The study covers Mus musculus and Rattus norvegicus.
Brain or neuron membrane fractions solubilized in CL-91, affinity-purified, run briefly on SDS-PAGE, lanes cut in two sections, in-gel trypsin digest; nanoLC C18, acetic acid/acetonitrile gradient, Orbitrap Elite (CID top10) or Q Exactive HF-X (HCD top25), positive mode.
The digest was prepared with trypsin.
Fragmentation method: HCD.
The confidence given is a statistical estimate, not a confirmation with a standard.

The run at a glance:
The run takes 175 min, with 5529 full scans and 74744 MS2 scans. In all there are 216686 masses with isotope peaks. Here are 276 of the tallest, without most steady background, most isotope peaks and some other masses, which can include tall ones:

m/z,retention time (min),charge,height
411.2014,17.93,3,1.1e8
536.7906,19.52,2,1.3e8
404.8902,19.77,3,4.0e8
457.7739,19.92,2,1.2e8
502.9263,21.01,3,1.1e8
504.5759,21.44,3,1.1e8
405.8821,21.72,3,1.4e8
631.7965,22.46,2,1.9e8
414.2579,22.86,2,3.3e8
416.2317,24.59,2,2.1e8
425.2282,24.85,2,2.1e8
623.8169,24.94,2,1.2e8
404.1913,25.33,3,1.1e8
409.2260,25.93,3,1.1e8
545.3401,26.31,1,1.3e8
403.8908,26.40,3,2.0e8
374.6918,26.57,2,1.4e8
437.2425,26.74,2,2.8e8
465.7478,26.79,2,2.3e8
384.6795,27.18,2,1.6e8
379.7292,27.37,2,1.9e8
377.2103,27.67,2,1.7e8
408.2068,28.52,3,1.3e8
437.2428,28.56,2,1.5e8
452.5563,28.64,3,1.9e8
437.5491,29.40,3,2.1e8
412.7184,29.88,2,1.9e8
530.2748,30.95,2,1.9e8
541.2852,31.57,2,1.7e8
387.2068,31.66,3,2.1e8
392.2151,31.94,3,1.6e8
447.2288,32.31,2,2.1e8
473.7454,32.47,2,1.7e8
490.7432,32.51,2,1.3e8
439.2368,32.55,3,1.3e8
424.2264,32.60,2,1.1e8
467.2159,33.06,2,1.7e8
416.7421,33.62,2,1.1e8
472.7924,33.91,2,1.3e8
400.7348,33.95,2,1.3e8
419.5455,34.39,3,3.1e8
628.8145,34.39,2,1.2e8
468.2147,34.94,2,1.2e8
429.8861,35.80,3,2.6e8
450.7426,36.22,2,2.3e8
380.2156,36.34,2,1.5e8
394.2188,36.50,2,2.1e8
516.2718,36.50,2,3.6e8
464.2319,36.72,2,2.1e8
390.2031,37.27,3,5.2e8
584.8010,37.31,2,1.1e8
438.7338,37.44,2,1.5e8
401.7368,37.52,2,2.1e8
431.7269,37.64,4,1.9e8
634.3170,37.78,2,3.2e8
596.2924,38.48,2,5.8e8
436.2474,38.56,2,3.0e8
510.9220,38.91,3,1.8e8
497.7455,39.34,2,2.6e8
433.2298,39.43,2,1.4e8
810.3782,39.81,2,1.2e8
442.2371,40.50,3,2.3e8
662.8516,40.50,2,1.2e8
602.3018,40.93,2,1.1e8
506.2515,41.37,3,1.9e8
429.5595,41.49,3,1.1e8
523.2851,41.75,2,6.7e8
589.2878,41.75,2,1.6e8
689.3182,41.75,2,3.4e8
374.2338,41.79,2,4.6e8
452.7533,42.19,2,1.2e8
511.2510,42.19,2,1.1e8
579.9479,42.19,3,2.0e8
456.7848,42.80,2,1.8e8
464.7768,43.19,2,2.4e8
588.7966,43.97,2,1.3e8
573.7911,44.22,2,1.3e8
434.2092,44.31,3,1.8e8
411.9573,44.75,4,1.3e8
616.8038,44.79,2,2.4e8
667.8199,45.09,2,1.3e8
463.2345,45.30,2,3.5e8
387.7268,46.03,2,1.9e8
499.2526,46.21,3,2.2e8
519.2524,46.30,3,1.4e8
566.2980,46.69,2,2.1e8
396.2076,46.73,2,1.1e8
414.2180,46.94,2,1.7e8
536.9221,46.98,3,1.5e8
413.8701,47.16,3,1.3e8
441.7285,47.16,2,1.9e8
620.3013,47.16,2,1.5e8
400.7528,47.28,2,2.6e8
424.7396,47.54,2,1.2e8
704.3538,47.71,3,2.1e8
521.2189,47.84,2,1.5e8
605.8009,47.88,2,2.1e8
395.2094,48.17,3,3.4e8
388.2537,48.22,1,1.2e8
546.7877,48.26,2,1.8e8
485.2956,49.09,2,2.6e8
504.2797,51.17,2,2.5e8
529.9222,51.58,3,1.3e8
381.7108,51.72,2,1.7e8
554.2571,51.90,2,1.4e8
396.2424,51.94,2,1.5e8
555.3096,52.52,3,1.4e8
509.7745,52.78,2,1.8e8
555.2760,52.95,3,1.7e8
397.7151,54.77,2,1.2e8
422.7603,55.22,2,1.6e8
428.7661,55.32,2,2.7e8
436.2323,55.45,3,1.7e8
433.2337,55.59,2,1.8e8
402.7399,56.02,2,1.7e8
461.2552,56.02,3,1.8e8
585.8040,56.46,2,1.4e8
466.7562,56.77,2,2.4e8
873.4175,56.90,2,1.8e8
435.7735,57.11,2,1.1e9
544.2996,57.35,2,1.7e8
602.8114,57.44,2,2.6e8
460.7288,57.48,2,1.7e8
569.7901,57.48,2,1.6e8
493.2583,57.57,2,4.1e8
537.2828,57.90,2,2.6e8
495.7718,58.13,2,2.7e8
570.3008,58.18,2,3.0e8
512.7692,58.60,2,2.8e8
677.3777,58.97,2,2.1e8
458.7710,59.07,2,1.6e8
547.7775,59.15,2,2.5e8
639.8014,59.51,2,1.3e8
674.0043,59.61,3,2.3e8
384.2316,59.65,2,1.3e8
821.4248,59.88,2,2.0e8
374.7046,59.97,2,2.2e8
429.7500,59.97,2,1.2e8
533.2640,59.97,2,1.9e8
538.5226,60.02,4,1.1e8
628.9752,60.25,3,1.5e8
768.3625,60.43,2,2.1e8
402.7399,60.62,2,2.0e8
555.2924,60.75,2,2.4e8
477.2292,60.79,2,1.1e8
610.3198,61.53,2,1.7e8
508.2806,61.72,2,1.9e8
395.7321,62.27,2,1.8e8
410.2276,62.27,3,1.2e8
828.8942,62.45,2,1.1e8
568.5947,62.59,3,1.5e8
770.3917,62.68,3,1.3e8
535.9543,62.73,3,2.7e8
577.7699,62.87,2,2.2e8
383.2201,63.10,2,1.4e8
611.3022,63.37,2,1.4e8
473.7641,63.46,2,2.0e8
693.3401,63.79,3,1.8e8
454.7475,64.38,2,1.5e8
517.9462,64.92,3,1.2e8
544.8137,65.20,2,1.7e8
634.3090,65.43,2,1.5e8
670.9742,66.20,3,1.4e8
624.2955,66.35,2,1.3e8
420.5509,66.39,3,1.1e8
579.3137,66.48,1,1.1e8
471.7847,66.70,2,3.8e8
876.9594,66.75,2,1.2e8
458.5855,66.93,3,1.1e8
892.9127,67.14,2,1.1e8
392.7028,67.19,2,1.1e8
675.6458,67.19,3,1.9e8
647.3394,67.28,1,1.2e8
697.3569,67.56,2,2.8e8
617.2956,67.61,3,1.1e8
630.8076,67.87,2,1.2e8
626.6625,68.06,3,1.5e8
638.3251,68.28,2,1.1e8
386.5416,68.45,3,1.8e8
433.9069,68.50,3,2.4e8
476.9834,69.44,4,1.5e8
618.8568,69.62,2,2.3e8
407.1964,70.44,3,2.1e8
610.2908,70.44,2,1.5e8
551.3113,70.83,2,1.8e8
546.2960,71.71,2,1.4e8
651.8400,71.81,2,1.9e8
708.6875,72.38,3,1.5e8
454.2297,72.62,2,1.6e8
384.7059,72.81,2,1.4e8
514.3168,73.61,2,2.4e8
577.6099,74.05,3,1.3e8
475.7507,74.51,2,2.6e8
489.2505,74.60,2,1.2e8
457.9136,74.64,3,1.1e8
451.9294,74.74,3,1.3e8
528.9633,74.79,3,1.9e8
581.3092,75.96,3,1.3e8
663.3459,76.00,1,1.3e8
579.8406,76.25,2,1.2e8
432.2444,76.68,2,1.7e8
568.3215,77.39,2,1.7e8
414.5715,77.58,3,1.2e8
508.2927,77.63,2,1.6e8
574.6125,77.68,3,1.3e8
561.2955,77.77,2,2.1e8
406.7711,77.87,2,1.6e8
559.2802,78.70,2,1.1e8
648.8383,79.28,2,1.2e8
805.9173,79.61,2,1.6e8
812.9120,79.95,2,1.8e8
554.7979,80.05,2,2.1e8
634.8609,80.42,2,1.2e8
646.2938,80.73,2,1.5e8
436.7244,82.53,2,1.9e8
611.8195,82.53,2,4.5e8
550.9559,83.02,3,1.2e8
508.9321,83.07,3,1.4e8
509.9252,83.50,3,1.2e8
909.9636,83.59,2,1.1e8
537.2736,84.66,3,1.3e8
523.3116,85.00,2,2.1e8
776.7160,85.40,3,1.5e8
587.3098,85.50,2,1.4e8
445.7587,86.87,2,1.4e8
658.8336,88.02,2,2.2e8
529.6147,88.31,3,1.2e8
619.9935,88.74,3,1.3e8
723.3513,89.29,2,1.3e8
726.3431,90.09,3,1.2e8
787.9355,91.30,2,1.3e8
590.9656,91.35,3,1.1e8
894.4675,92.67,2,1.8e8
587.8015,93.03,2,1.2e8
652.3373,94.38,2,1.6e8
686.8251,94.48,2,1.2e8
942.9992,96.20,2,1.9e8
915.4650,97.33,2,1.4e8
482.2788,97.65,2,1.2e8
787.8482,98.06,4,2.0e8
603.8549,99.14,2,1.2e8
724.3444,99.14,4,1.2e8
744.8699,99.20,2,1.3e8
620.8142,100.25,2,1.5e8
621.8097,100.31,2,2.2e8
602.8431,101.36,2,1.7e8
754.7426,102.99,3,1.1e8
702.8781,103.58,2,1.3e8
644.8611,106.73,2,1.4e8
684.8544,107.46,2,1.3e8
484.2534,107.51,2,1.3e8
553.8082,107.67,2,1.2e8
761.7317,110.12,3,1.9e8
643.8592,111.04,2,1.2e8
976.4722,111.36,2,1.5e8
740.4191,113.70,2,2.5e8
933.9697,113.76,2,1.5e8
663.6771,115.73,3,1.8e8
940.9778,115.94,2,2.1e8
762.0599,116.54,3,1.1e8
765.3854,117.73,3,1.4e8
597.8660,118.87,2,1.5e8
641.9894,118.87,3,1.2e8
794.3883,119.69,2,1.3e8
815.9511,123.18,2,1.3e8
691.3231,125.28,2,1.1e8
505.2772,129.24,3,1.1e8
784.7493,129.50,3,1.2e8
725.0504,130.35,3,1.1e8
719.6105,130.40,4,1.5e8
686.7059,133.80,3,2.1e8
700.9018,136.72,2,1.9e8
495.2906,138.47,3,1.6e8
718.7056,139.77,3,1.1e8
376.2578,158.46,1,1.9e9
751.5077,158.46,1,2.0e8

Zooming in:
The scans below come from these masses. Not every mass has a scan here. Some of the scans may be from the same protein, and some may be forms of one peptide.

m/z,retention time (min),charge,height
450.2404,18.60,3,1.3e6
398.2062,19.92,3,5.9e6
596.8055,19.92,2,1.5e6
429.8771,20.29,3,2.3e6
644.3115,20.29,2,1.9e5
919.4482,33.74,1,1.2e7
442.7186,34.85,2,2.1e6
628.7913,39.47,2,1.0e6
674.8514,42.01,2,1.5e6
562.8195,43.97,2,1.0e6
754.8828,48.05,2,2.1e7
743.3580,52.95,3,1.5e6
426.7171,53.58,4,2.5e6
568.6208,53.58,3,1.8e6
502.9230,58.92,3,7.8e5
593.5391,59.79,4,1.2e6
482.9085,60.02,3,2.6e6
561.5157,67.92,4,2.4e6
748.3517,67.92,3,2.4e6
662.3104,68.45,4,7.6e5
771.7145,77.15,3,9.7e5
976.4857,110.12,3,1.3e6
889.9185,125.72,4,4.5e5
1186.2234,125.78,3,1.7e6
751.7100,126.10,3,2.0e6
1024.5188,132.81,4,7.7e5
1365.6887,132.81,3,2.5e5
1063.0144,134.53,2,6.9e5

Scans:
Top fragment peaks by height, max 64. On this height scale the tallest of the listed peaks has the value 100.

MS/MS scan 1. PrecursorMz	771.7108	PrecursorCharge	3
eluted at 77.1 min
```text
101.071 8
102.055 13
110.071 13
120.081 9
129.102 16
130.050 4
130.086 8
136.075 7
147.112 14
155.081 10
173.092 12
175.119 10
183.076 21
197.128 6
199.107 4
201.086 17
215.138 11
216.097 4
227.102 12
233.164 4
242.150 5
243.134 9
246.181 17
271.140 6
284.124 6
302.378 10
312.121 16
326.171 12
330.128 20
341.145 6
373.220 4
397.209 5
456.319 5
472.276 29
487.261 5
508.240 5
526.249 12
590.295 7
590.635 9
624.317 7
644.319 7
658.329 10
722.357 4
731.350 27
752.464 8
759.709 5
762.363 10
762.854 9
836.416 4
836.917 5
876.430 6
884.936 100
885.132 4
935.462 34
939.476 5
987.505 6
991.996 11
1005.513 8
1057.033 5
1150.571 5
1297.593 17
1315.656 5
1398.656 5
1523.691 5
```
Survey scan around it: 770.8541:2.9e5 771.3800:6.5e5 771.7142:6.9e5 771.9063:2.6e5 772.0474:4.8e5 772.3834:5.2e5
What each peak is: 147.112 [y1 +K], 246.181 [y2 +V], 472.276 [y4 +PE], 1315.656 [y12], 658.329 [y12²⁺], 836.416 [y15²⁺ +ENI], 884.936 [y16²⁺ +P], 935.462 [y17²⁺ +T], 991.996 [y18²⁺ +L], 201.086 [b2 +EA], 330.128 [b3 +E], 129.102 [y1-H2O], 130.086 [y1-NH3], 876.430 [y16-NH3²⁺], 183.076 [b2-H2O], 312.121 [b3-H2O], 526.249 [b5-H2O], 102.055 [a1], 173.092 [a2], 197.128 [LT-H2O internal], 199.107 [TP internal], 215.138 [LT internal], 227.102 [PE internal], 243.134 [EL internal], 326.171 [PEV internal], 341.145 [PEN internal], 836.917 [y15²⁺+i]
Putative IDs: {"EAELTPENIAAAREESEPEVK isolated at M+1": "90%"}

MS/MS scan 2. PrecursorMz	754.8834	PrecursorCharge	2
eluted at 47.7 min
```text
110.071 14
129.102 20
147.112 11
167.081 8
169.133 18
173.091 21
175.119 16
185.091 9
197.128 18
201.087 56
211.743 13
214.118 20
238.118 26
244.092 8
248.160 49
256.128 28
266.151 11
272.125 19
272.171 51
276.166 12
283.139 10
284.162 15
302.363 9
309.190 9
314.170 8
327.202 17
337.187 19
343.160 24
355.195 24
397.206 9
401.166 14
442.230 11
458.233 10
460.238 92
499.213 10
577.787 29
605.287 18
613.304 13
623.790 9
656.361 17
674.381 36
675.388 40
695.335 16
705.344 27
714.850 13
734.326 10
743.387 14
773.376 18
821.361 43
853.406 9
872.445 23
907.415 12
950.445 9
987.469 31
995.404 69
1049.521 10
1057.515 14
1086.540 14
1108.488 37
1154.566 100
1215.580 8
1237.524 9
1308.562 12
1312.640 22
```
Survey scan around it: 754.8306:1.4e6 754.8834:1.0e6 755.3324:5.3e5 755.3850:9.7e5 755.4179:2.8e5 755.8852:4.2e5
What each peak is: 147.112 [y1 +K], 248.160 [y2 +T], 460.238 [y4 +PD], 656.361 [y6 +PV], 743.387 [y7 +S], 872.445 [y8 +E], 1057.515 [y10 +GQ], 1154.566 [y11 +P], 577.787 [y11²⁺], 613.304 [y12²⁺ +A], 1312.640 [y13 +S], 705.344 [y14²⁺ +P], 197.128 [b2 +VP], 284.162 [b3 +S], 355.195 [b4 +A], 853.406 [b9], 950.445 [b10 +P], 1049.521 [b11 +V], 129.102 [y1-H2O], 442.230 [y4-H2O], 266.151 [b3-H2O], 337.187 [b4-H2O], 169.133 [a2], 327.202 [a4], 238.118 [PSA-H2O internal], 256.128 [PSA internal], 283.139 [PGQ internal], 499.213 [PGQES internal]
Putative IDs: {"VPSAPGQESPVPDTK": "99%"}

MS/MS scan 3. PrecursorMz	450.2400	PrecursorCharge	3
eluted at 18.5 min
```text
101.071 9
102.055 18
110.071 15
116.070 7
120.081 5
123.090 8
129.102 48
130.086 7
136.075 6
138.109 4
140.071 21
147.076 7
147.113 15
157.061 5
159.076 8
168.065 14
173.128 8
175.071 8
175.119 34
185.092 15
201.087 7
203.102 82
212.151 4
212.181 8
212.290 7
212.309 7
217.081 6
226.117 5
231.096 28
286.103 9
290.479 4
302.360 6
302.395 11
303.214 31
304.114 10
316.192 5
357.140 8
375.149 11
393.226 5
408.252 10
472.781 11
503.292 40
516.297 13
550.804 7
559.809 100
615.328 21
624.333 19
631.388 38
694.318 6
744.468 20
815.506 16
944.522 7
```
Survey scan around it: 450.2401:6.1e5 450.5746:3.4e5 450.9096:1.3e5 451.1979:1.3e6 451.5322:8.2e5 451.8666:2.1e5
What each peak is: 175.119 [y1 +R], 303.214 [y2 +K], 503.292 [y4 +AE], 631.388 [y5 +K], 316.192 [y5²⁺], 744.468 [y6 +L], 815.506 [y7 +A], 408.252 [y7²⁺], 472.781 [y8²⁺ +E], 516.297 [y9²⁺ +S], 559.809 [y10²⁺ +S], 624.333 [y11²⁺ +E], 231.096 [b2 +TE], 550.804 [y10-H2O²⁺], 615.328 [y11-H2O²⁺], 203.102 [a2], 147.076 [SS-CO internal], 157.061 [SS-H2O internal], 175.071 [SS internal], 201.087 [EA internal], 217.081 [ES internal], 286.103 [ESS-H2O internal], 304.114 [ESS internal], 375.149 [SSEA internal], 102.055 [E immonium]
Putative IDs: {"TESSEALKAEKR": "99%"}

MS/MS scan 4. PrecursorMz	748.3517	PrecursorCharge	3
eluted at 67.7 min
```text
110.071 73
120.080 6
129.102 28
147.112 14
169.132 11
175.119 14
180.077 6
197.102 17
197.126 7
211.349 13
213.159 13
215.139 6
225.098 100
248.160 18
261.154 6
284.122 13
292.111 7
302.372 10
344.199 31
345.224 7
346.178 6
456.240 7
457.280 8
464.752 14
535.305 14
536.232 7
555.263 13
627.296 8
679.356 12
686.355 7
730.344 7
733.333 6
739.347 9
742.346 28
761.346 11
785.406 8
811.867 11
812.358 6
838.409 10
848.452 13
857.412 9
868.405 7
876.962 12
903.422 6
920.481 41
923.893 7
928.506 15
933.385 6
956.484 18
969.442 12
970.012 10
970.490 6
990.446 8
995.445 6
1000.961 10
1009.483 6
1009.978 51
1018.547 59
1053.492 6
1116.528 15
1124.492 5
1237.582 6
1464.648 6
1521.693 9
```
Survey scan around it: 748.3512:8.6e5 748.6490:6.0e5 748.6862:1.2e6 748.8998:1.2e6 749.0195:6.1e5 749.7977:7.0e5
What each peak is: 147.112 [y1 +K], 248.160 [y2 +T], 535.305 [y5 +SSL], 838.409 [y8 +TSD], 969.442 [y9 +M], 1116.528 [y10 +F], 627.296 [y11²⁺ +H], 1464.648 [y14 +PGG], 1521.693 [y15 +G], 761.346 [y15²⁺], 811.867 [y16²⁺ +T], 868.405 [y17²⁺ +I], 1009.978 [y20²⁺ +PGE], 1053.492 [y21²⁺ +S], 225.098 [b2 +HS], 990.446 [b11], 129.102 [y1-H2O], 1000.961 [y20-H2O²⁺], 555.263 [b12-H2O²⁺], 197.102 [a2], 742.346 [precursor-H2O³⁺], 197.126 [IT-H2O internal], 215.139 [IT internal], 284.122 [PGE internal], 110.071 [H immonium], 120.080 [F immonium], 812.358 [y16²⁺+i]
Putative IDs: {"HSPGEITGPGGHFMTSDSSLTK": "99%"}

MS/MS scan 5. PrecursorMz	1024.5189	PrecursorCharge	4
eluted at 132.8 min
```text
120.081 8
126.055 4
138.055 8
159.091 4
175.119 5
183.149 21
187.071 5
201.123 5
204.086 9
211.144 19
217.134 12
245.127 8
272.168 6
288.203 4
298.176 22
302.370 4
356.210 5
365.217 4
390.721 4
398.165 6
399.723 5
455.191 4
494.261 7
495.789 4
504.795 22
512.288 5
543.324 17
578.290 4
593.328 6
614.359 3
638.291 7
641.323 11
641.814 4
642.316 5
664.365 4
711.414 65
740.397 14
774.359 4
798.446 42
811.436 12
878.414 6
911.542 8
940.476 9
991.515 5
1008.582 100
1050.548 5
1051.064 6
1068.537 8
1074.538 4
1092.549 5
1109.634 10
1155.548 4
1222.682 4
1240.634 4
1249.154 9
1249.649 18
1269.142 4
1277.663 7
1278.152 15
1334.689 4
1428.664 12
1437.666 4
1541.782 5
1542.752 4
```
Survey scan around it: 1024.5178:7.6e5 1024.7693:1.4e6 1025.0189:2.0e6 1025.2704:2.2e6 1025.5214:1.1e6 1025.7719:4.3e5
What each peak is: 175.119 [y1 +R], 543.324 [y5], 272.168 [y5²⁺], 614.359 [y6 +A], 711.414 [y7 +P], 356.210 [y7²⁺], 798.446 [y8 +S], 399.723 [y8²⁺], 911.542 [y9 +L], 1008.582 [y10 +P], 504.795 [y10²⁺], 1109.634 [y11 +T], 1050.548 [y20²⁺], 1249.154 [y24²⁺], 1277.663 [y25²⁺ +G], 245.127 [b2 +FP], 512.288 [b5 +PGL], 641.323 [b6 +E], 740.397 [b7 +V], 811.436 [b8 +A], 940.476 [b9 +E], 1068.537 [b10 +Q], 1155.548 [b11 +S], 1428.664 [b14 +SGE], 390.721 [y8-H2O²⁺], 495.789 [y10-H2O²⁺], 1240.634 [y24-NH3²⁺], 1269.142 [y25-NH3²⁺], 217.134 [a2], 183.149 [PL-CO internal], 187.071 [GE internal], 201.123 [SL internal], 211.144 [PL internal], 298.176 [PLS internal], 365.217 [PPGL internal], 398.165 [PGNE internal], 494.261 [PPGLE internal], 593.328 [PPGLEV internal], 120.081 [F immonium], 159.091 [W immonium], 642.316 [b6+i], 1051.064 [y20²⁺+i], 1249.649 [y24²⁺+i], 1278.152 [y25²⁺+i]
Putative IDs: {"FPPGLEVAEQSSGELGPGNEPAAHSLWDLTPLSPAPLASR": "99%"}

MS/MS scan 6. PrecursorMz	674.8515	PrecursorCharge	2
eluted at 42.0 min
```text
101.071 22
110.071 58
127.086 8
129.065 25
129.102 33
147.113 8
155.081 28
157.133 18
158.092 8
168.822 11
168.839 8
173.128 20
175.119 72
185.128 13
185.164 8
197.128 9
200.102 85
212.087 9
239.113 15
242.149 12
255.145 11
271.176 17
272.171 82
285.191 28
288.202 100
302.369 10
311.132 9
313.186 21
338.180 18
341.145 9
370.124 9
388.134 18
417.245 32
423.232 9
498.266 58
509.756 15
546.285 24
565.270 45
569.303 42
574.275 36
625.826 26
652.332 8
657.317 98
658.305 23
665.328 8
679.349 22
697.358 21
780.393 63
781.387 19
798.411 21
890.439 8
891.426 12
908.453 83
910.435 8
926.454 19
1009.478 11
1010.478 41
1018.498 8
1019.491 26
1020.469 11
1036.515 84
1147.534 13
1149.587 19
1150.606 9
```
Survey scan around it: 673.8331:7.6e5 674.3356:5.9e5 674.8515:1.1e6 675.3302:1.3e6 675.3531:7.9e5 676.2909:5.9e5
What each peak is: none made
Putative IDs: no reliable match

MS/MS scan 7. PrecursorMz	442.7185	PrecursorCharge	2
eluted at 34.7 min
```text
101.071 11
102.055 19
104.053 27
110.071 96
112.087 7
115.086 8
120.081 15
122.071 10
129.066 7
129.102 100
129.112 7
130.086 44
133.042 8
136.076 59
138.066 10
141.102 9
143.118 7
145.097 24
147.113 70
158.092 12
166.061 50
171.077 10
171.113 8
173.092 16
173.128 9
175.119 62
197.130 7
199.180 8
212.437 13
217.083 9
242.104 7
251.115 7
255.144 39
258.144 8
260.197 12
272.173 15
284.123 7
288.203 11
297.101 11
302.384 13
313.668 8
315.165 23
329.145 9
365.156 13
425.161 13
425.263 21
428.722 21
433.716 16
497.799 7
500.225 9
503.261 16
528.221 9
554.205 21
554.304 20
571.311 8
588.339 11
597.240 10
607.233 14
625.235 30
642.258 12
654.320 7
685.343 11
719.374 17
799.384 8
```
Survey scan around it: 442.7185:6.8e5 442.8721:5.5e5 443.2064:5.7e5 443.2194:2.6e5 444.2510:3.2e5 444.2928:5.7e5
What each peak is: 147.113 [y1 +K], 260.197 [y2 +L], 588.339 [y5 +QEA], 719.374 [y6 +M], 166.061 [b1 +[Formyl]-H], 297.101 [b2 +M], 425.161 [b3 +Q], 554.205 [b4 +E], 625.235 [b5 +A], 129.102 [y1-H2O], 130.086 [y1-NH3], 571.311 [y5-NH3], 607.233 [b5-H2O], 138.066 [a1], 597.240 [a5], 433.716 [precursor-H2O²⁺], 329.145 [QEA internal], 101.071 [Q immonium], 102.055 [E immonium], 104.053 [M immonium], 110.071 [H immonium]
Putative IDs: {"[Formyl]-HMQEALK": "90%"}

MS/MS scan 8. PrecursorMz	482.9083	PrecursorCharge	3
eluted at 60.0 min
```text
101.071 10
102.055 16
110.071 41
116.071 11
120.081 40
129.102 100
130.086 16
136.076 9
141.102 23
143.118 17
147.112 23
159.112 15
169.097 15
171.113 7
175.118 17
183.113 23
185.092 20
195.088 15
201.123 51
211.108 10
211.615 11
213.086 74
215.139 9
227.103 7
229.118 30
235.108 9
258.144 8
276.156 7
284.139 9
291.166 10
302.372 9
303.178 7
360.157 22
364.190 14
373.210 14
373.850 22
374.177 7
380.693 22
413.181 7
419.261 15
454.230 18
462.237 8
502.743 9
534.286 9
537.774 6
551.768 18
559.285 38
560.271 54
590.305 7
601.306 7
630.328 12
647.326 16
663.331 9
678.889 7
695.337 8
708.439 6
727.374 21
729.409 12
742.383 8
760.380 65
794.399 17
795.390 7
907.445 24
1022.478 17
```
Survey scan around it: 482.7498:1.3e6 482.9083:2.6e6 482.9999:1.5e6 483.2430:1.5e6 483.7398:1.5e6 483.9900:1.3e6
What each peak is: 147.112 [y1 +K], 291.166 [y3 +GS], 419.261 [y4 +K], 534.286 [y5 +D], 663.331 [y6 +E], 760.380 [y7 +P], 380.693 [y7²⁺], 907.445 [y8 +F], 454.230 [y8²⁺], 1022.478 [y9 +D], 560.271 [y10²⁺ +P], 373.850 [y10³⁺], 229.118 [b2 +EV], 129.102 [y1-H2O], 130.086 [y1-NH3], 742.383 [y7-H2O], 502.743 [y9-H2O²⁺], 211.108 [b2-H2O], 102.055 [a1], 201.123 [a2], 360.157 [PDF internal], 120.081 [F immonium], 374.177 [y10³⁺+i]
Putative IDs: {"EVVPDFPEDKGSK": "99%"}

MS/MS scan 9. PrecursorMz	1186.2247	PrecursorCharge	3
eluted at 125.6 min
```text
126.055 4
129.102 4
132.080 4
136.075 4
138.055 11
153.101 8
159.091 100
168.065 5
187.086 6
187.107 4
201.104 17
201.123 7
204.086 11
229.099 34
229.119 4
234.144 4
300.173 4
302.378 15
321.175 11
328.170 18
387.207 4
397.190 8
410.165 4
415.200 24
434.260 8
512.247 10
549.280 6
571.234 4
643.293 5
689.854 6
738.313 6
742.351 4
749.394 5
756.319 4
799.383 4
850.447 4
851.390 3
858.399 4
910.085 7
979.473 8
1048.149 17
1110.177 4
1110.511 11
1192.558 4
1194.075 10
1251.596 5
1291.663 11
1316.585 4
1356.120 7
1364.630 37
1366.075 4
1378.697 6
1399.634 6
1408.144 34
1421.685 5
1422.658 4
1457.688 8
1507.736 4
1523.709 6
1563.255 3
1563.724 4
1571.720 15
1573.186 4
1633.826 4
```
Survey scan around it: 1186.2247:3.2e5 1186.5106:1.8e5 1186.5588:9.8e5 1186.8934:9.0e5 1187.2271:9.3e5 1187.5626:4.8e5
What each peak is: 234.144 [y2 +SK], 321.175 [y3 +S], 434.260 [y4 +I], 549.280 [y5 +D], 749.394 [y7 +SL], 850.447 [y8 +T], 979.473 [y9 +E], 1291.663 [y12 +PSK], 1378.697 [y13 +S], 689.854 [y13²⁺], 1507.736 [y14 +E], 1194.075 [y22²⁺], 1251.596 [y23²⁺ +D], 1364.630 [y25²⁺ +PE], 1408.144 [y26²⁺ +S], 1457.688 [y27²⁺ +V], 1571.720 [y29²⁺ +PM], 1048.149 [y29³⁺], 1110.177 [y30³⁺ +W], 229.119 [b2 +DL], 415.200 [b3 +W], 512.247 [b4 +P], 643.293 [b5 +M], 742.351 [b6 +V], 1399.634 [b12], 129.102 [y1-H2O], 1356.120 [y25-NH3²⁺], 397.190 [b3-H2O], 201.123 [a2], 387.207 [a3], 187.107 [VS internal], 201.104 [PM-CO internal], 229.099 [PM internal], 300.173 [LW internal], 328.170 [PMV internal], 571.234 [PEDTQ internal], 159.091 [W immonium], 1110.511 [y30³⁺+i]
Putative IDs: {"DLWPMVSPEDTQSLSFSEESPSKETSLDISSK": "99%"}

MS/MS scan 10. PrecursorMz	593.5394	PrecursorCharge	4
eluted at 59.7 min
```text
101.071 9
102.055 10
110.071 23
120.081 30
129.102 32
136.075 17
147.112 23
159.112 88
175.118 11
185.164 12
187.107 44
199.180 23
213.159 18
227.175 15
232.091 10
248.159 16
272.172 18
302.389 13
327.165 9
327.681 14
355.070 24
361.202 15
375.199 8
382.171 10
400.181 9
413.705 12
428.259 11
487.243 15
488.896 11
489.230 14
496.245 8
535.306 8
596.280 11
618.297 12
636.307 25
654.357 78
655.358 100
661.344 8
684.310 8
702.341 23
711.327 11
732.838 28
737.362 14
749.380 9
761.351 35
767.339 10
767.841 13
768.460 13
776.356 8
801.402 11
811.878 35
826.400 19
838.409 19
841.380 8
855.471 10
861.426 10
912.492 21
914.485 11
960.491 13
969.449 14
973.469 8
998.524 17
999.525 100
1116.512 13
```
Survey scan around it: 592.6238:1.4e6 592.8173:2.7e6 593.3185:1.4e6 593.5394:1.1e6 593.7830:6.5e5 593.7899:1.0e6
Compared with scan 4, the neutral mass is about 128.10 Da heavier. Recurring here: scan 4's y1, y2, y5, y8, y9, y10, y15²⁺ and y16²⁺.
What each peak is: 147.112 [y1 +K], 248.159 [y2 +T], 535.306 [y5 +SSL], 737.362 [y7 +SD], 838.409 [y8 +T], 969.449 [y9 +M], 1116.512 [y10 +F], 684.310 [y13²⁺ +GGH], 732.838 [y14²⁺ +P], 488.896 [y14³⁺], 761.351 [y15²⁺ +G], 811.878 [y16²⁺ +T], 636.307 [b6], 749.380 [b7 +I], 375.199 [b7²⁺], 129.102 [y1-H2O], 618.297 [b6-H2O], 102.055 [E immonium], 110.071 [H immonium], 120.081 [F immonium], 489.230 [y14³⁺+i]
Putative IDs: {"KHSPGEITGPGGHFMTSDSSLTK": "99%"}

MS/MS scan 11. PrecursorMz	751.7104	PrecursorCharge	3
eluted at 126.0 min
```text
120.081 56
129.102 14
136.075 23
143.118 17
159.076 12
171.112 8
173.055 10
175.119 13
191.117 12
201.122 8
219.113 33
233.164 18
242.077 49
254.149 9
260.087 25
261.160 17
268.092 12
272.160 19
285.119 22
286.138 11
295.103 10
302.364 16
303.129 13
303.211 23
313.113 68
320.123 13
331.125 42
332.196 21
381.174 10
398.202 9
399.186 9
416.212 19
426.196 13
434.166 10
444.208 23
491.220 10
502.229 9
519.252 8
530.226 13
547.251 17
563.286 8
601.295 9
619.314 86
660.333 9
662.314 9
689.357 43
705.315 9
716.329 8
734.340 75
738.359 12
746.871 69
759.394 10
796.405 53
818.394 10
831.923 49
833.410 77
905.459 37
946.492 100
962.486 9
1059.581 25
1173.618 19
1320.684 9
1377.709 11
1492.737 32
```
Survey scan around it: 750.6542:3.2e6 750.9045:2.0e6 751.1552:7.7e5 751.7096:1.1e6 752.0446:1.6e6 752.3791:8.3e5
What each peak is: 303.211 [y2 +RK], 619.314 [y6], 734.340 [y7 +D], 833.410 [y8 +V], 946.492 [y9 +L], 1059.581 [y10 +I], 1173.618 [y11 +N], 1320.684 [y12 +F], 1377.709 [y13 +G], 689.357 [y13²⁺], 1492.737 [y14 +N[Deamidated]], 746.871 [y14²⁺], 796.405 [y15²⁺ +V], 831.923 [y16²⁺ +A], 905.459 [y17²⁺ +F], 173.055 [b2 +GD], 260.087 [b3 +S], 331.125 [b4 +A], 444.208 [b5 +L], 662.314 [b7 +FA], 129.102 [y1-H2O], 716.329 [y7-H2O], 738.359 [y14-NH3²⁺], 242.077 [b3-H2O], 313.113 [b4-H2O], 426.196 [b5-H2O], 303.129 [a4], 416.212 [a5], 143.118 [AV-CO internal], 159.076 [SA internal], 171.112 [AV internal], 191.117 [FA-CO internal], 219.113 [FA internal], 233.164 [LF-CO internal], 254.149 [SAL-H2O internal], 261.160 [LF internal], 272.160 [SAL internal], 286.138 [AVN[Deamidated] internal], 320.123 [N[Deamidated]GF internal], 332.196 [ALF internal], 434.166 [N[Deamidated]GFN internal], 120.081 [F immonium]
Putative IDs: {"GDSALFAVN[Deamidated]GFNILVDGGSDRK": "99%"}

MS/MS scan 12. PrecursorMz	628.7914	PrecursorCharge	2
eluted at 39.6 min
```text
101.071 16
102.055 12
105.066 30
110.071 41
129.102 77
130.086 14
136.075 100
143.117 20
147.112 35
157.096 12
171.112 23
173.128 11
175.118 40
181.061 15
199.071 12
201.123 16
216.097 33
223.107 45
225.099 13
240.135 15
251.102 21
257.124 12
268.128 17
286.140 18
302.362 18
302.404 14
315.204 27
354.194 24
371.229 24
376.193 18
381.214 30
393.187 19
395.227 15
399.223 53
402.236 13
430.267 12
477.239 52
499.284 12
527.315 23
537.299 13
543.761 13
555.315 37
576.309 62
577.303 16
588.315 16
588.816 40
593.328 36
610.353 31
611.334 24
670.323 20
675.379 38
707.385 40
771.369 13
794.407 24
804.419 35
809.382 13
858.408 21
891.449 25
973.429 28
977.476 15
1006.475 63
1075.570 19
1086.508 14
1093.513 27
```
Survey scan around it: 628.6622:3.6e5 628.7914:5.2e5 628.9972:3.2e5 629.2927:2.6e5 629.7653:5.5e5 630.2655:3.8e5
What each peak is: none made
Putative IDs: no reliable match

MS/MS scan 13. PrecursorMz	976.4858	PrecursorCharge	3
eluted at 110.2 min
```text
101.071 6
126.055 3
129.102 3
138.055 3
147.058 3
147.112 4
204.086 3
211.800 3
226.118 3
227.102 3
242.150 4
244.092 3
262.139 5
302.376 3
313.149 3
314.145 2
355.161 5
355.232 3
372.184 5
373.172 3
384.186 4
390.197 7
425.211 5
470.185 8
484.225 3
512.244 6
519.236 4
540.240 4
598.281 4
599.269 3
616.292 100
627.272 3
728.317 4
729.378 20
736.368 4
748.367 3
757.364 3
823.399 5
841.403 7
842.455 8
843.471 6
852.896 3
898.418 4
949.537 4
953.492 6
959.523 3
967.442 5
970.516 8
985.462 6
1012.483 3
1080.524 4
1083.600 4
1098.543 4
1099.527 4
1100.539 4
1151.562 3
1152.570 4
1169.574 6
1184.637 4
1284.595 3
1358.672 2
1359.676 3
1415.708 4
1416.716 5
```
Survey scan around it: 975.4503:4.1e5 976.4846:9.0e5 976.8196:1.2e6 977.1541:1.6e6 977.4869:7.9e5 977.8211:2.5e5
What each peak is: 147.112 [y1 +K], 262.139 [y2 +D], 390.197 [y3 +Q], 519.236 [y4 +E], 616.292 [y5 +P], 729.378 [y6 +L], 842.455 [y7 +L], 970.516 [y8 +Q], 1083.600 [y9 +I], 1184.637 [y10 +T], 1358.672 [y11 +C[Propionamide]], 1415.708 [y12 +G], 313.149 [b3 +SPQ], 384.186 [b4 +A], 512.244 [b5 +Q], 627.272 [b6 +D], 728.317 [b7 +T], 841.403 [b8 +L], 898.418 [b9 +G], 985.462 [b10 +S], 1098.543 [b11 +L], 1169.574 [b12 +A], 129.102 [y1-H2O], 372.184 [y3-H2O], 373.172 [y3-NH3], 598.281 [y5-H2O], 599.269 [y5-NH3], 953.492 [y8-NH3], 823.399 [b8-H2O], 967.442 [b10-H2O], 1080.524 [b11-H2O], 1151.562 [b12-H2O], 226.118 [PQ internal], 227.102 [PE internal], 242.150 [IQ internal], 244.092 [QD internal], 314.145 [AGGQ internal], 355.161 [PEQ internal], 355.232 [IQL internal], 425.211 [PQAQ internal], 470.185 [PEQD internal], 540.240 [PQAQD internal], 101.071 [Q immonium], 843.471 [y7+i], 1152.570 [b12-H2O+i], 1359.676 [y11+i], 1416.716 [y12+i]
Putative IDs: {"SPQAQDTLGSLAGGQTGC[Propionamide]TIQLLPEQDK": "90%"}

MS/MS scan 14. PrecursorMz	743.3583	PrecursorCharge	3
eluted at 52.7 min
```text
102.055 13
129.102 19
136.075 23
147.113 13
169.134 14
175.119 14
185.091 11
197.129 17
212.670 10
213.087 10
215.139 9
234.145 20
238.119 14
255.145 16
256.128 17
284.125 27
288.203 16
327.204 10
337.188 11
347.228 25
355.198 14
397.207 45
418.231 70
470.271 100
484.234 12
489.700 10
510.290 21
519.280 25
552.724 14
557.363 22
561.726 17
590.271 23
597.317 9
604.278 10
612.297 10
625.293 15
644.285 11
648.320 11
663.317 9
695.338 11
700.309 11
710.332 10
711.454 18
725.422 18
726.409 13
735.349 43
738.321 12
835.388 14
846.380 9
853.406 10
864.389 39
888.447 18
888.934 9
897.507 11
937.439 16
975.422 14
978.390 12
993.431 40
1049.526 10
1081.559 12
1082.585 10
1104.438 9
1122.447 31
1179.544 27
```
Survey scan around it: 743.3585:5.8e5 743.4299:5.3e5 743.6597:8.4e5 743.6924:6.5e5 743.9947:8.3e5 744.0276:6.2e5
What each peak is: 175.119 [y1 +R], 470.271 [y4 +PPT], 738.321 [y6 +S[Phospho]T], 484.234 [y8²⁺ +TK], 1179.544 [y10 +PD], 590.271 [y10²⁺], 937.439 [y17²⁺], 710.332 [y20³⁺ +PSA], 197.129 [b2 +VP], 355.198 [b4 +SA], 853.406 [b9], 1049.526 [b11 +PV], 1081.559 [y10-H3PO4], 888.447 [y17-H3PO4²⁺], 337.188 [b4-H2O], 835.388 [b9-H2O], 169.134 [a2], 327.204 [a4], 238.119 [PSA-H2O internal], 256.128 [PSA internal], 397.207 [TPPT internal], 102.055 [E immonium], 888.934 [y17-H3PO4²⁺+i]
Putative IDs: {"VPSAPGQESPVPDTKS[Phospho]TPPTR": "50%", "VPSAPGQESPVPDTKST[Phospho]PPTR": "35%", "something unlisted": "15%"}

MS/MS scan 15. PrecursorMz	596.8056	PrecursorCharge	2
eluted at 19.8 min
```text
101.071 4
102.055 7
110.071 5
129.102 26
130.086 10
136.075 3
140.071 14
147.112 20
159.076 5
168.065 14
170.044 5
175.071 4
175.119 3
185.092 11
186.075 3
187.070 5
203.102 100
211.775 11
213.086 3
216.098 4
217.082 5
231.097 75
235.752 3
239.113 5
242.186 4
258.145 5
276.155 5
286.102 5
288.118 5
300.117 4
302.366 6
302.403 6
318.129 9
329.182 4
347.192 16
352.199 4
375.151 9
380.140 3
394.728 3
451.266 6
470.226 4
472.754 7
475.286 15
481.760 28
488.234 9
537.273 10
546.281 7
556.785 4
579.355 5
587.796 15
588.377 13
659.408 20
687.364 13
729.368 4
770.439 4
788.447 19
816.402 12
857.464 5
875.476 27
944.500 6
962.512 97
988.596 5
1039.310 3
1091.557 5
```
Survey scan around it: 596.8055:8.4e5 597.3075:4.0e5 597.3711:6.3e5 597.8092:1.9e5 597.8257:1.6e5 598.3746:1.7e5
Compared with scan 3, the neutral mass is about 156.10 Da lighter. Recurring here: that scan's b2. Moved by the same mass, divided by the ion's charge: scan 3's y2 to 147.112 (y1 here), y4 to 347.192 (y3 here), y5 to 475.286 (y4 here), y7 to 659.408 (y6 here), y8²⁺ to 394.728 (y7²⁺ here).
What each peak is: 147.112 [y1 +K], 276.155 [y2 +E], 347.192 [y3 +A], 475.286 [y4 +K], 659.408 [y6 +AL], 788.447 [y7 +E], 394.728 [y7²⁺], 875.476 [y8 +S], 962.512 [y9 +S], 481.760 [y9²⁺], 1091.557 [y10 +E], 546.281 [y10²⁺], 231.097 [b2 +TE], 318.129 [b3 +S], 129.102 [y1-H2O], 130.086 [y1-NH3], 258.145 [y2-H2O], 329.182 [y3-H2O], 770.439 [y7-H2O], 857.464 [y8-H2O], 944.500 [y9-H2O], 472.754 [y9-H2O²⁺], 537.273 [y10-H2O²⁺], 213.086 [b2-H2O], 300.117 [b3-H2O], 203.102 [a2], 587.796 [precursor-H2O²⁺], 175.071 [SS internal], 217.082 [ES internal], 242.186 [LK internal], 288.118 [SEA internal], 375.151 [SSEA internal], 102.055 [E immonium]
Putative IDs: {"TESSEALKAEK": "99%"}

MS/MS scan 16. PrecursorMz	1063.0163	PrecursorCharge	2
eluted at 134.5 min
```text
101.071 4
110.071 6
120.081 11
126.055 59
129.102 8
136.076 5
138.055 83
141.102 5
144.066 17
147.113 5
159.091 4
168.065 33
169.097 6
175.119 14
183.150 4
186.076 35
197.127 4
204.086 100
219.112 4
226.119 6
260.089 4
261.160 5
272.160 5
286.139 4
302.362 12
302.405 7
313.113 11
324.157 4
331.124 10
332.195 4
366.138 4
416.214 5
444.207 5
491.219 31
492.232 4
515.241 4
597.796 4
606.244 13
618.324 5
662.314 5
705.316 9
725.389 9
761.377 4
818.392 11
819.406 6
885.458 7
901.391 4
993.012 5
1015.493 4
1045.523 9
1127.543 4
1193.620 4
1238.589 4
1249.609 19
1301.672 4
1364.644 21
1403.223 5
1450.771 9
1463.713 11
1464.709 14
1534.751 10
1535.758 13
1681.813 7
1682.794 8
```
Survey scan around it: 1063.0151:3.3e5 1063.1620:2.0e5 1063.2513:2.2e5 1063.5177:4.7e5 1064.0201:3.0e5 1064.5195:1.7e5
Relative to scan 11, this peptide measures about 128.09 Da lighter. Shared peaks include scan 11's b3, b4, b5 and b7. Moved by the same mass: scan 11's y2 to 175.119 (y1 here), y6 to 491.219 (y5 here), y7 to 606.244 (y6 here), y8 to 705.316 (y7 here), y9 to 818.392 (y8 here).
What each peak is: 175.119 [y1 +R], 491.219 [y5], 606.244 [y6 +D], 705.316 [y7 +V], 818.392 [y8 +L], 1045.523 [y10 +NI], 1249.609 [y12 +GF], 1364.644 [y13 +N[Deamidated]], 1463.713 [y14 +V], 1534.751 [y15 +A], 1681.813 [y16 +F], 260.089 [b3 +GDS], 331.124 [b4 +A], 444.207 [b5 +L], 662.314 [b7 +FA], 761.377 [b8 +V], 313.113 [b4-H2O], 416.214 [a5], 272.160 [SAL internal], 286.139 [AVN[Deamidated] internal], 332.195 [ALF internal], 120.081 [F immonium], 819.406 [y8+i], 1464.709 [y14+i], 1535.758 [y15+i], 1682.794 [y16+i]
Putative IDs: {"GDSALFAVN[Deamidated]GFNILVDGGSDR": "99%"}

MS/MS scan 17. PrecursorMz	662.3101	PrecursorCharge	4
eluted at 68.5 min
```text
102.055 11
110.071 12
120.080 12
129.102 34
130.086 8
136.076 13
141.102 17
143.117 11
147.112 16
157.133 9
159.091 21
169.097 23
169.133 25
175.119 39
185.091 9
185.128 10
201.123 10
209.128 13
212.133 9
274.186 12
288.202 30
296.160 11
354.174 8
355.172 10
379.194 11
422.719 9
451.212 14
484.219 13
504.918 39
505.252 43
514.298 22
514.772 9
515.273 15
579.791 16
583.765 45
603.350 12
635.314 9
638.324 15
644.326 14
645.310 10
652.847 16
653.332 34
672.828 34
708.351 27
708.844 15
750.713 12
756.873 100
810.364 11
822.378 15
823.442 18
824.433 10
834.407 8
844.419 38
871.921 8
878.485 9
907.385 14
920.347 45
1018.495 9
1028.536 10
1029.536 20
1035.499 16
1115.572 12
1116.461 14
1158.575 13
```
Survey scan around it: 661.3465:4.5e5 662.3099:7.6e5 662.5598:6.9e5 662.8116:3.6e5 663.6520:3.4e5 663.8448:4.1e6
What each peak is: 175.119 [y1 +R], 274.186 [y2 +V], 379.194 [y6²⁺], 844.419 [y7 +S], 422.719 [y7²⁺], 1029.536 [y9 +GK], 515.273 [y9²⁺], 1158.575 [y10 +E], 579.791 [y10²⁺], 672.828 [y11²⁺ +W], 708.351 [y12²⁺ +A], 756.873 [y13²⁺ +P], 504.918 [y13³⁺], 920.347 [b8-H2O], 1116.461 [b10-H2O], 102.055 [a1], 355.172 [PAW internal], 484.219 [PAWE internal], 638.324 [PTRGEP internal], 159.091 [W immonium], 505.252 [y13³⁺+i], 708.844 [y12²⁺+i]
Putative IDs: {"ETS[Phospho]PTRGEPVPAWEGKSPEQEVR": "70%", "ET[Phospho]SPTRGEPVPAWEGKSPEQEVR": "10%", "ETSPT[Phospho]RGEPVPAWEGKSPEQEVR": "5%"}

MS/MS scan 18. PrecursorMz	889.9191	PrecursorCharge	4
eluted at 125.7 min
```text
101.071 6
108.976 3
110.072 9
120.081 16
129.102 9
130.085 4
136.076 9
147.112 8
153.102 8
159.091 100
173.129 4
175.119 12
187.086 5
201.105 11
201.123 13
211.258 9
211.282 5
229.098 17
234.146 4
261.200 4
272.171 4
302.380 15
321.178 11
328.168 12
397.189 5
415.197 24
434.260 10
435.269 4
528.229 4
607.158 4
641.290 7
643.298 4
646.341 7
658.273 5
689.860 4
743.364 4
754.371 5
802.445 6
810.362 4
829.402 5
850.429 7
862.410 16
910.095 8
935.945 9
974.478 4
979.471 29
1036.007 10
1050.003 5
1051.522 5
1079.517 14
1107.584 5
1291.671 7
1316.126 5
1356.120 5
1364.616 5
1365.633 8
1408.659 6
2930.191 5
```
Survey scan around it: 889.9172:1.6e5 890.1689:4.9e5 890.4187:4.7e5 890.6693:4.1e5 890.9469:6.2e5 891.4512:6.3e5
The same neutral mass as scan 9, at another charge and at about the same time. Recurring here: scan 9's y2, y3, y4, y8, y9, y12, y13²⁺ and y25²⁺.
What each peak is: 147.112 [y1 +K], 234.146 [y2 +S], 321.178 [y3 +S], 434.260 [y4 +I], 850.429 [y8], 979.471 [y9 +E], 1107.584 [y10 +K], 1291.671 [y12 +PS], 646.341 [y12²⁺], 689.860 [y13²⁺ +S], 754.371 [y14²⁺ +E], 862.410 [y16²⁺ +SE], 935.945 [y17²⁺ +F], 1036.007 [y19²⁺ +LS], 1079.517 [y20²⁺ +S], 1316.126 [y24²⁺], 1364.616 [y25²⁺ +P], 910.095 [y25³⁺], 415.197 [b3 +DLW], 643.298 [b5 +PM], 829.402 [b7 +VS], 129.102 [y1-H2O], 130.085 [y1-NH3], 1356.120 [y25-NH3²⁺], 397.189 [b3-H2O], 201.123 [a2], 201.105 [PM-CO internal], 229.098 [PM internal], 328.168 [PMV internal], 641.290 [PMVSPE internal], 658.273 [PEDTQS internal], 101.071 [Q immonium], 120.081 [F immonium], 159.091 [W immonium], 435.269 [y4+i]
Putative IDs: {"DLWPMVSPEDTQSLSFSEESPSKETSLDISSK": "99%"}

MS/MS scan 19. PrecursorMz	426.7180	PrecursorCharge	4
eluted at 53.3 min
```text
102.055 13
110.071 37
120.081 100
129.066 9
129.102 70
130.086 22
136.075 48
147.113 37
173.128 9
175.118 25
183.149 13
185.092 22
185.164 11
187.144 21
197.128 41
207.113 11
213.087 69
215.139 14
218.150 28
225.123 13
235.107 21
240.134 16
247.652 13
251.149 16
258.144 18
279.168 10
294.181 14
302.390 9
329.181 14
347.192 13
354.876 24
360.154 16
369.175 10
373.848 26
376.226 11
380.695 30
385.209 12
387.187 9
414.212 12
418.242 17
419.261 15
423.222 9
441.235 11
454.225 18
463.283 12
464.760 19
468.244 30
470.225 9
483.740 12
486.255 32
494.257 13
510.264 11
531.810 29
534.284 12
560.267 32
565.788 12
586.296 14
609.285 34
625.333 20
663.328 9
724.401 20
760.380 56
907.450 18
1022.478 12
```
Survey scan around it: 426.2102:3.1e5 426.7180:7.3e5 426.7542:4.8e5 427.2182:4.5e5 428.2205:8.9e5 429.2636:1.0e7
Relative to scan 8, this peptide measures about 257.14 Da heavier. The peaks in common include scan 8's y6, y7, y7²⁺, y8, y8²⁺, y9, y10²⁺ and y10³⁺. Shifted by that mass: that scan's b2 to 486.255 (b4 here).
What each peak is: 147.113 [y1 +K], 419.261 [y4 +KGS], 534.284 [y5 +D], 663.328 [y6 +E], 760.380 [y7 +P], 380.695 [y7²⁺], 907.450 [y8 +F], 454.225 [y8²⁺], 1022.478 [y9 +D], 560.267 [y10²⁺ +P], 373.848 [y10³⁺], 258.144 [b2 +EK], 387.187 [b3 +E], 486.255 [b4 +V], 129.102 [y1-H2O], 130.086 [y1-NH3], 240.134 [b2-H2O], 369.175 [b3-H2O], 185.092 [b3-H2O²⁺], 468.244 [b4-H2O], 102.055 [a1], 360.154 [PDF internal], 470.225 [PEDK internal], 120.081 [F immonium]
Putative IDs: {"EKEVVPDFPEDKGSK": "99%"}

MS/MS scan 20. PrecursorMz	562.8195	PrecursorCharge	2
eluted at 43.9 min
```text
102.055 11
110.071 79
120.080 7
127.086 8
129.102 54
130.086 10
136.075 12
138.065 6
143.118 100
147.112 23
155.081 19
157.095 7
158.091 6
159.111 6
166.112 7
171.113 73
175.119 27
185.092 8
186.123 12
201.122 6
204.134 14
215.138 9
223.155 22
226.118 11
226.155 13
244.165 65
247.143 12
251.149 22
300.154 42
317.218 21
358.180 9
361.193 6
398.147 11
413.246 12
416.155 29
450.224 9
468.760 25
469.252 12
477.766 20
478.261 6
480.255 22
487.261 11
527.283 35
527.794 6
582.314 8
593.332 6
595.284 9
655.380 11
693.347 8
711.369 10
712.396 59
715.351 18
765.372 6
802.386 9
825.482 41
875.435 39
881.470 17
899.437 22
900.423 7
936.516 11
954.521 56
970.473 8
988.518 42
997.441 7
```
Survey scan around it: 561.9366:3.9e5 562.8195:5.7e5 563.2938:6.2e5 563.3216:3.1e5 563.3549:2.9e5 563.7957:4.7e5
What each peak is: 147.112 [y1 +K], 244.165 [y2 +P], 527.283 [y5 +GPE], 712.396 [y7 +GK], 825.482 [y8 +L], 954.521 [y9 +E], 477.766 [y9²⁺], 171.113 [b2 +AV], 300.154 [b3 +E], 655.380 [b7], 881.470 [b9 +PE], 129.102 [y1-H2O], 130.086 [y1-NH3], 226.155 [y2-H2O], 936.516 [y9-H2O], 468.760 [y9-H2O²⁺], 469.252 [y9-NH3²⁺], 143.118 [a2], 127.086 [GP-CO internal], 155.081 [GP internal], 186.123 [GK internal], 102.055 [E immonium], 478.261 [y9²⁺+i]
Putative IDs: {"AVELGKGPEPK": "99%"}

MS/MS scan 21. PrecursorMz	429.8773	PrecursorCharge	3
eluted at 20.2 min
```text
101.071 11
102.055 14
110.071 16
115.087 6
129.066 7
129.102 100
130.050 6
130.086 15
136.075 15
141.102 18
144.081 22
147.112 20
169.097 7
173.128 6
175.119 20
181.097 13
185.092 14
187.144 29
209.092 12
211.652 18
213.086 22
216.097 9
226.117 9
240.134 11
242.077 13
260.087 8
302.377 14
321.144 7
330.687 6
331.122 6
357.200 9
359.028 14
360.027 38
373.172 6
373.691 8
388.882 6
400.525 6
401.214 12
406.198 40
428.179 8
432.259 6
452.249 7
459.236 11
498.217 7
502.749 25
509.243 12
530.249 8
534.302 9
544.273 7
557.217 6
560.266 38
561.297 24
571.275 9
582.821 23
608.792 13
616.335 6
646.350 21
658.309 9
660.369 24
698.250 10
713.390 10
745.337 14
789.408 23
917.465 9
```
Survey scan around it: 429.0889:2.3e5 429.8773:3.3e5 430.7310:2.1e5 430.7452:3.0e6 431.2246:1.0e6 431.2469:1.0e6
What each peak is: 147.112 [y1 +K], 432.259 [y3 +RE], 561.297 [y4 +E], 660.369 [y5 +V], 330.687 [y5²⁺], 789.408 [y6 +E], 917.465 [y8 +GA], 459.236 [y8²⁺], 502.749 [y9²⁺ +S], 560.266 [y10²⁺ +D], 608.792 [y11²⁺ +P], 406.198 [y11³⁺], 169.097 [b2 +AP], 428.179 [b5 +DSG], 129.102 [y1-H2O], 130.086 [y1-NH3], 544.273 [y4-NH3], 141.102 [a2], 216.097 [SGA internal], 242.077 [DSG-H2O internal], 260.087 [DSG internal], 331.122 [DSGA internal], 557.217 [PDSGAE internal], 102.055 [E immonium]
Putative IDs: {"APDSGAEVEREK": "99%"}

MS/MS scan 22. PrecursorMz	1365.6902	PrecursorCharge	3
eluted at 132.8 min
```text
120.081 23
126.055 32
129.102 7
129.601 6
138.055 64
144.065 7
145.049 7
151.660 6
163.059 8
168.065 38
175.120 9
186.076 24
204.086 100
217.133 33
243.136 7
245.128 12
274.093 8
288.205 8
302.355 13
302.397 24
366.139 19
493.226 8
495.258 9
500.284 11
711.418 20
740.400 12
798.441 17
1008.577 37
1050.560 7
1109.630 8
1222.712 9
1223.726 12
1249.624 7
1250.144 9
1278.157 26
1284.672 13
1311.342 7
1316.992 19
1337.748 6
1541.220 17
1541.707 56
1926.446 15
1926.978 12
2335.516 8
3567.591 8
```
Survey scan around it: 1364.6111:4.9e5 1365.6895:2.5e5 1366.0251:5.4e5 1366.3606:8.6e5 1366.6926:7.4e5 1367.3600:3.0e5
Same neutral mass as scan 5, in a different charge state and at about the same time. Recurring here: that scan's b2, b7, y1, y7, y8, y10, y11 and y20²⁺.
What each peak is: 175.120 [y1 +R], 711.418 [y7], 798.441 [y8 +S], 1008.577 [y10 +PL], 1109.630 [y11 +T], 1222.712 [y12 +L], 1337.748 [y13 +D], 1050.560 [y20²⁺], 245.128 [b2 +FP], 740.400 [b7], 1541.707 [b15], 217.133 [a2], 120.081 [F immonium], 1223.726 [y12+i]
Putative IDs: {"FPPGLEVAEQSSGELGPGNEPAAHSLWDLTPLSPAPLASR": "90%"}

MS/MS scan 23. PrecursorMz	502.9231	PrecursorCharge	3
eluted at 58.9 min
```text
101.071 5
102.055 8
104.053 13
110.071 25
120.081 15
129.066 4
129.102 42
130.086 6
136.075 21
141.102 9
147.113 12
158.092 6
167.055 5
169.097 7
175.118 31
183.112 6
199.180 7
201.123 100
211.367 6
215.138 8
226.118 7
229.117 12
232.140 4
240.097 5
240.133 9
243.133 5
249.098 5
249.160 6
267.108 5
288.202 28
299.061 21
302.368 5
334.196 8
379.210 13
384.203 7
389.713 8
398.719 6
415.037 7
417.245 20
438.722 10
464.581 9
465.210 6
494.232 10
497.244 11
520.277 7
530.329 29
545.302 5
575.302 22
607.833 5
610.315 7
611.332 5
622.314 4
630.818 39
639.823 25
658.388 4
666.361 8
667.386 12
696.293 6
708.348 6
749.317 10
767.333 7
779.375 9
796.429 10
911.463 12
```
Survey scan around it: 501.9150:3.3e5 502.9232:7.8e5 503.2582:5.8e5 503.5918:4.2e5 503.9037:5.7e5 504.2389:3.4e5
What each peak is: 175.118 [y1 +R], 288.202 [y2 +L], 417.245 [y3 +E], 530.329 [y4 +L], 667.386 [y5 +H], 334.196 [y5²⁺], 796.429 [y6 +E], 398.719 [y6²⁺], 911.463 [y7 +D], 520.277 [y8²⁺ +K], 639.823 [y10²⁺ +E[Dehydrated]Q], 464.581 [y11³⁺ +L], 229.117 [b2 +DL], 158.092 [y1-NH3], 389.713 [y6-H2O²⁺], 575.302 [y9-H2O²⁺], 630.818 [y10-H2O²⁺], 201.123 [a2], 497.244 [precursor-NH3³⁺], 215.138 [LE-CO internal], 240.097 [E[Dehydrated]Q internal], 243.133 [LE internal], 249.098 [EH-H2O internal], 267.108 [EH internal], 101.071 [Q immonium], 102.055 [E immonium], 110.071 [H immonium]
Putative IDs: {"DLE[Dehydrated]QKDEHLELR": "55%", "DLEQKD[Dehydrated]EHLELR": "15%", "something unlisted": "30%"}

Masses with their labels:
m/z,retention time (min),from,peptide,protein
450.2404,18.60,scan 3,TESSEALKAEKR,Map1a
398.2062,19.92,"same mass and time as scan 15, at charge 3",TESSEALKAEK,Map1a
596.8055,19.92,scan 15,TESSEALKAEK,Map1a
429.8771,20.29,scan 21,APDSGAEVEREK,Map1a
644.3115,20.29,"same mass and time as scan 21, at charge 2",APDSGAEVEREK,Map1a
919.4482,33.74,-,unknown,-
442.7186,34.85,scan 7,[Formyl]-HMQEALK,Map1a
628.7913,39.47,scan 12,unknown,-
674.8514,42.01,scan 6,unknown,-
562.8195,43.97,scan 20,AVELGKGPEPK,Map1a
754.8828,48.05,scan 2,VPSAPGQESPVPDTK,Map1a
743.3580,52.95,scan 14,VPSAPGQESPVPDTKS[Phospho]TPPTR (site uncertain),Map1a
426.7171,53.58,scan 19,EKEVVPDFPEDKGSK,Map1a
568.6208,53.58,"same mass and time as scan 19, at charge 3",EKEVVPDFPEDKGSK,Map1a
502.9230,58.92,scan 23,DLE[Dehydrated]QKDEHLELR (uncertain),"Map1a, if the peptide is right"
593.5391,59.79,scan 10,KHSPGEITGPGGHFMTSDSSLTK,Map1a
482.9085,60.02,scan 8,EVVPDFPEDKGSK,Map1a
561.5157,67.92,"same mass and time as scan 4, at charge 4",HSPGEITGPGGHFMTSDSSLTK,Map1a
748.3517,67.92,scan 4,HSPGEITGPGGHFMTSDSSLTK,Map1a
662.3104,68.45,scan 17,ETS[Phospho]PTRGEPVPAWEGKSPEQEVR (site uncertain),Map1a
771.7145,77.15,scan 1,EAELTPENIAAAREESEPEVK isolated at M+1,Map1a
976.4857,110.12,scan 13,SPQAQDTLGSLAGGQTGC[Propionamide]TIQLLPEQDK,Map1a
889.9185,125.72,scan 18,DLWPMVSPEDTQSLSFSEESPSKETSLDISSK,Map1a
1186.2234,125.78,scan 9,DLWPMVSPEDTQSLSFSEESPSKETSLDISSK,Map1a
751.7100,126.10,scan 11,GDSALFAVN[Deamidated]GFNILVDGGSDRK,Map1a
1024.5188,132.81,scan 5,FPPGLEVAEQSSGELGPGNEPAAHSLWDLTPLSPAPLASR,Map1a
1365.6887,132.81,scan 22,FPPGLEVAEQSSGELGPGNEPAAHSLWDLTPLSPAPLASR,Map1a
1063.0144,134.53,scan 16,GDSALFAVN[Deamidated]GFNILVDGGSDR,Map1a

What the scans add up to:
- Scans 1, 2, 3, 4, 5, 7, 8, 9, 10, 11, 13, 14, 15, 16, 17, 18, 19, 20, 21 and 22: 18 peptides of Microtubule-associated protein 1A (Map1a, Q9QYR6). These scans cover residues 48-69, 382-393, 591-605, 608-619, 629-649, 683-689, 1062-1089, 1171-1202, 1287-1309, 1406-1416, 1632-1654, 1781-1801 and 2249-2288 of its 2776 residues. Scan 23 may belong here too.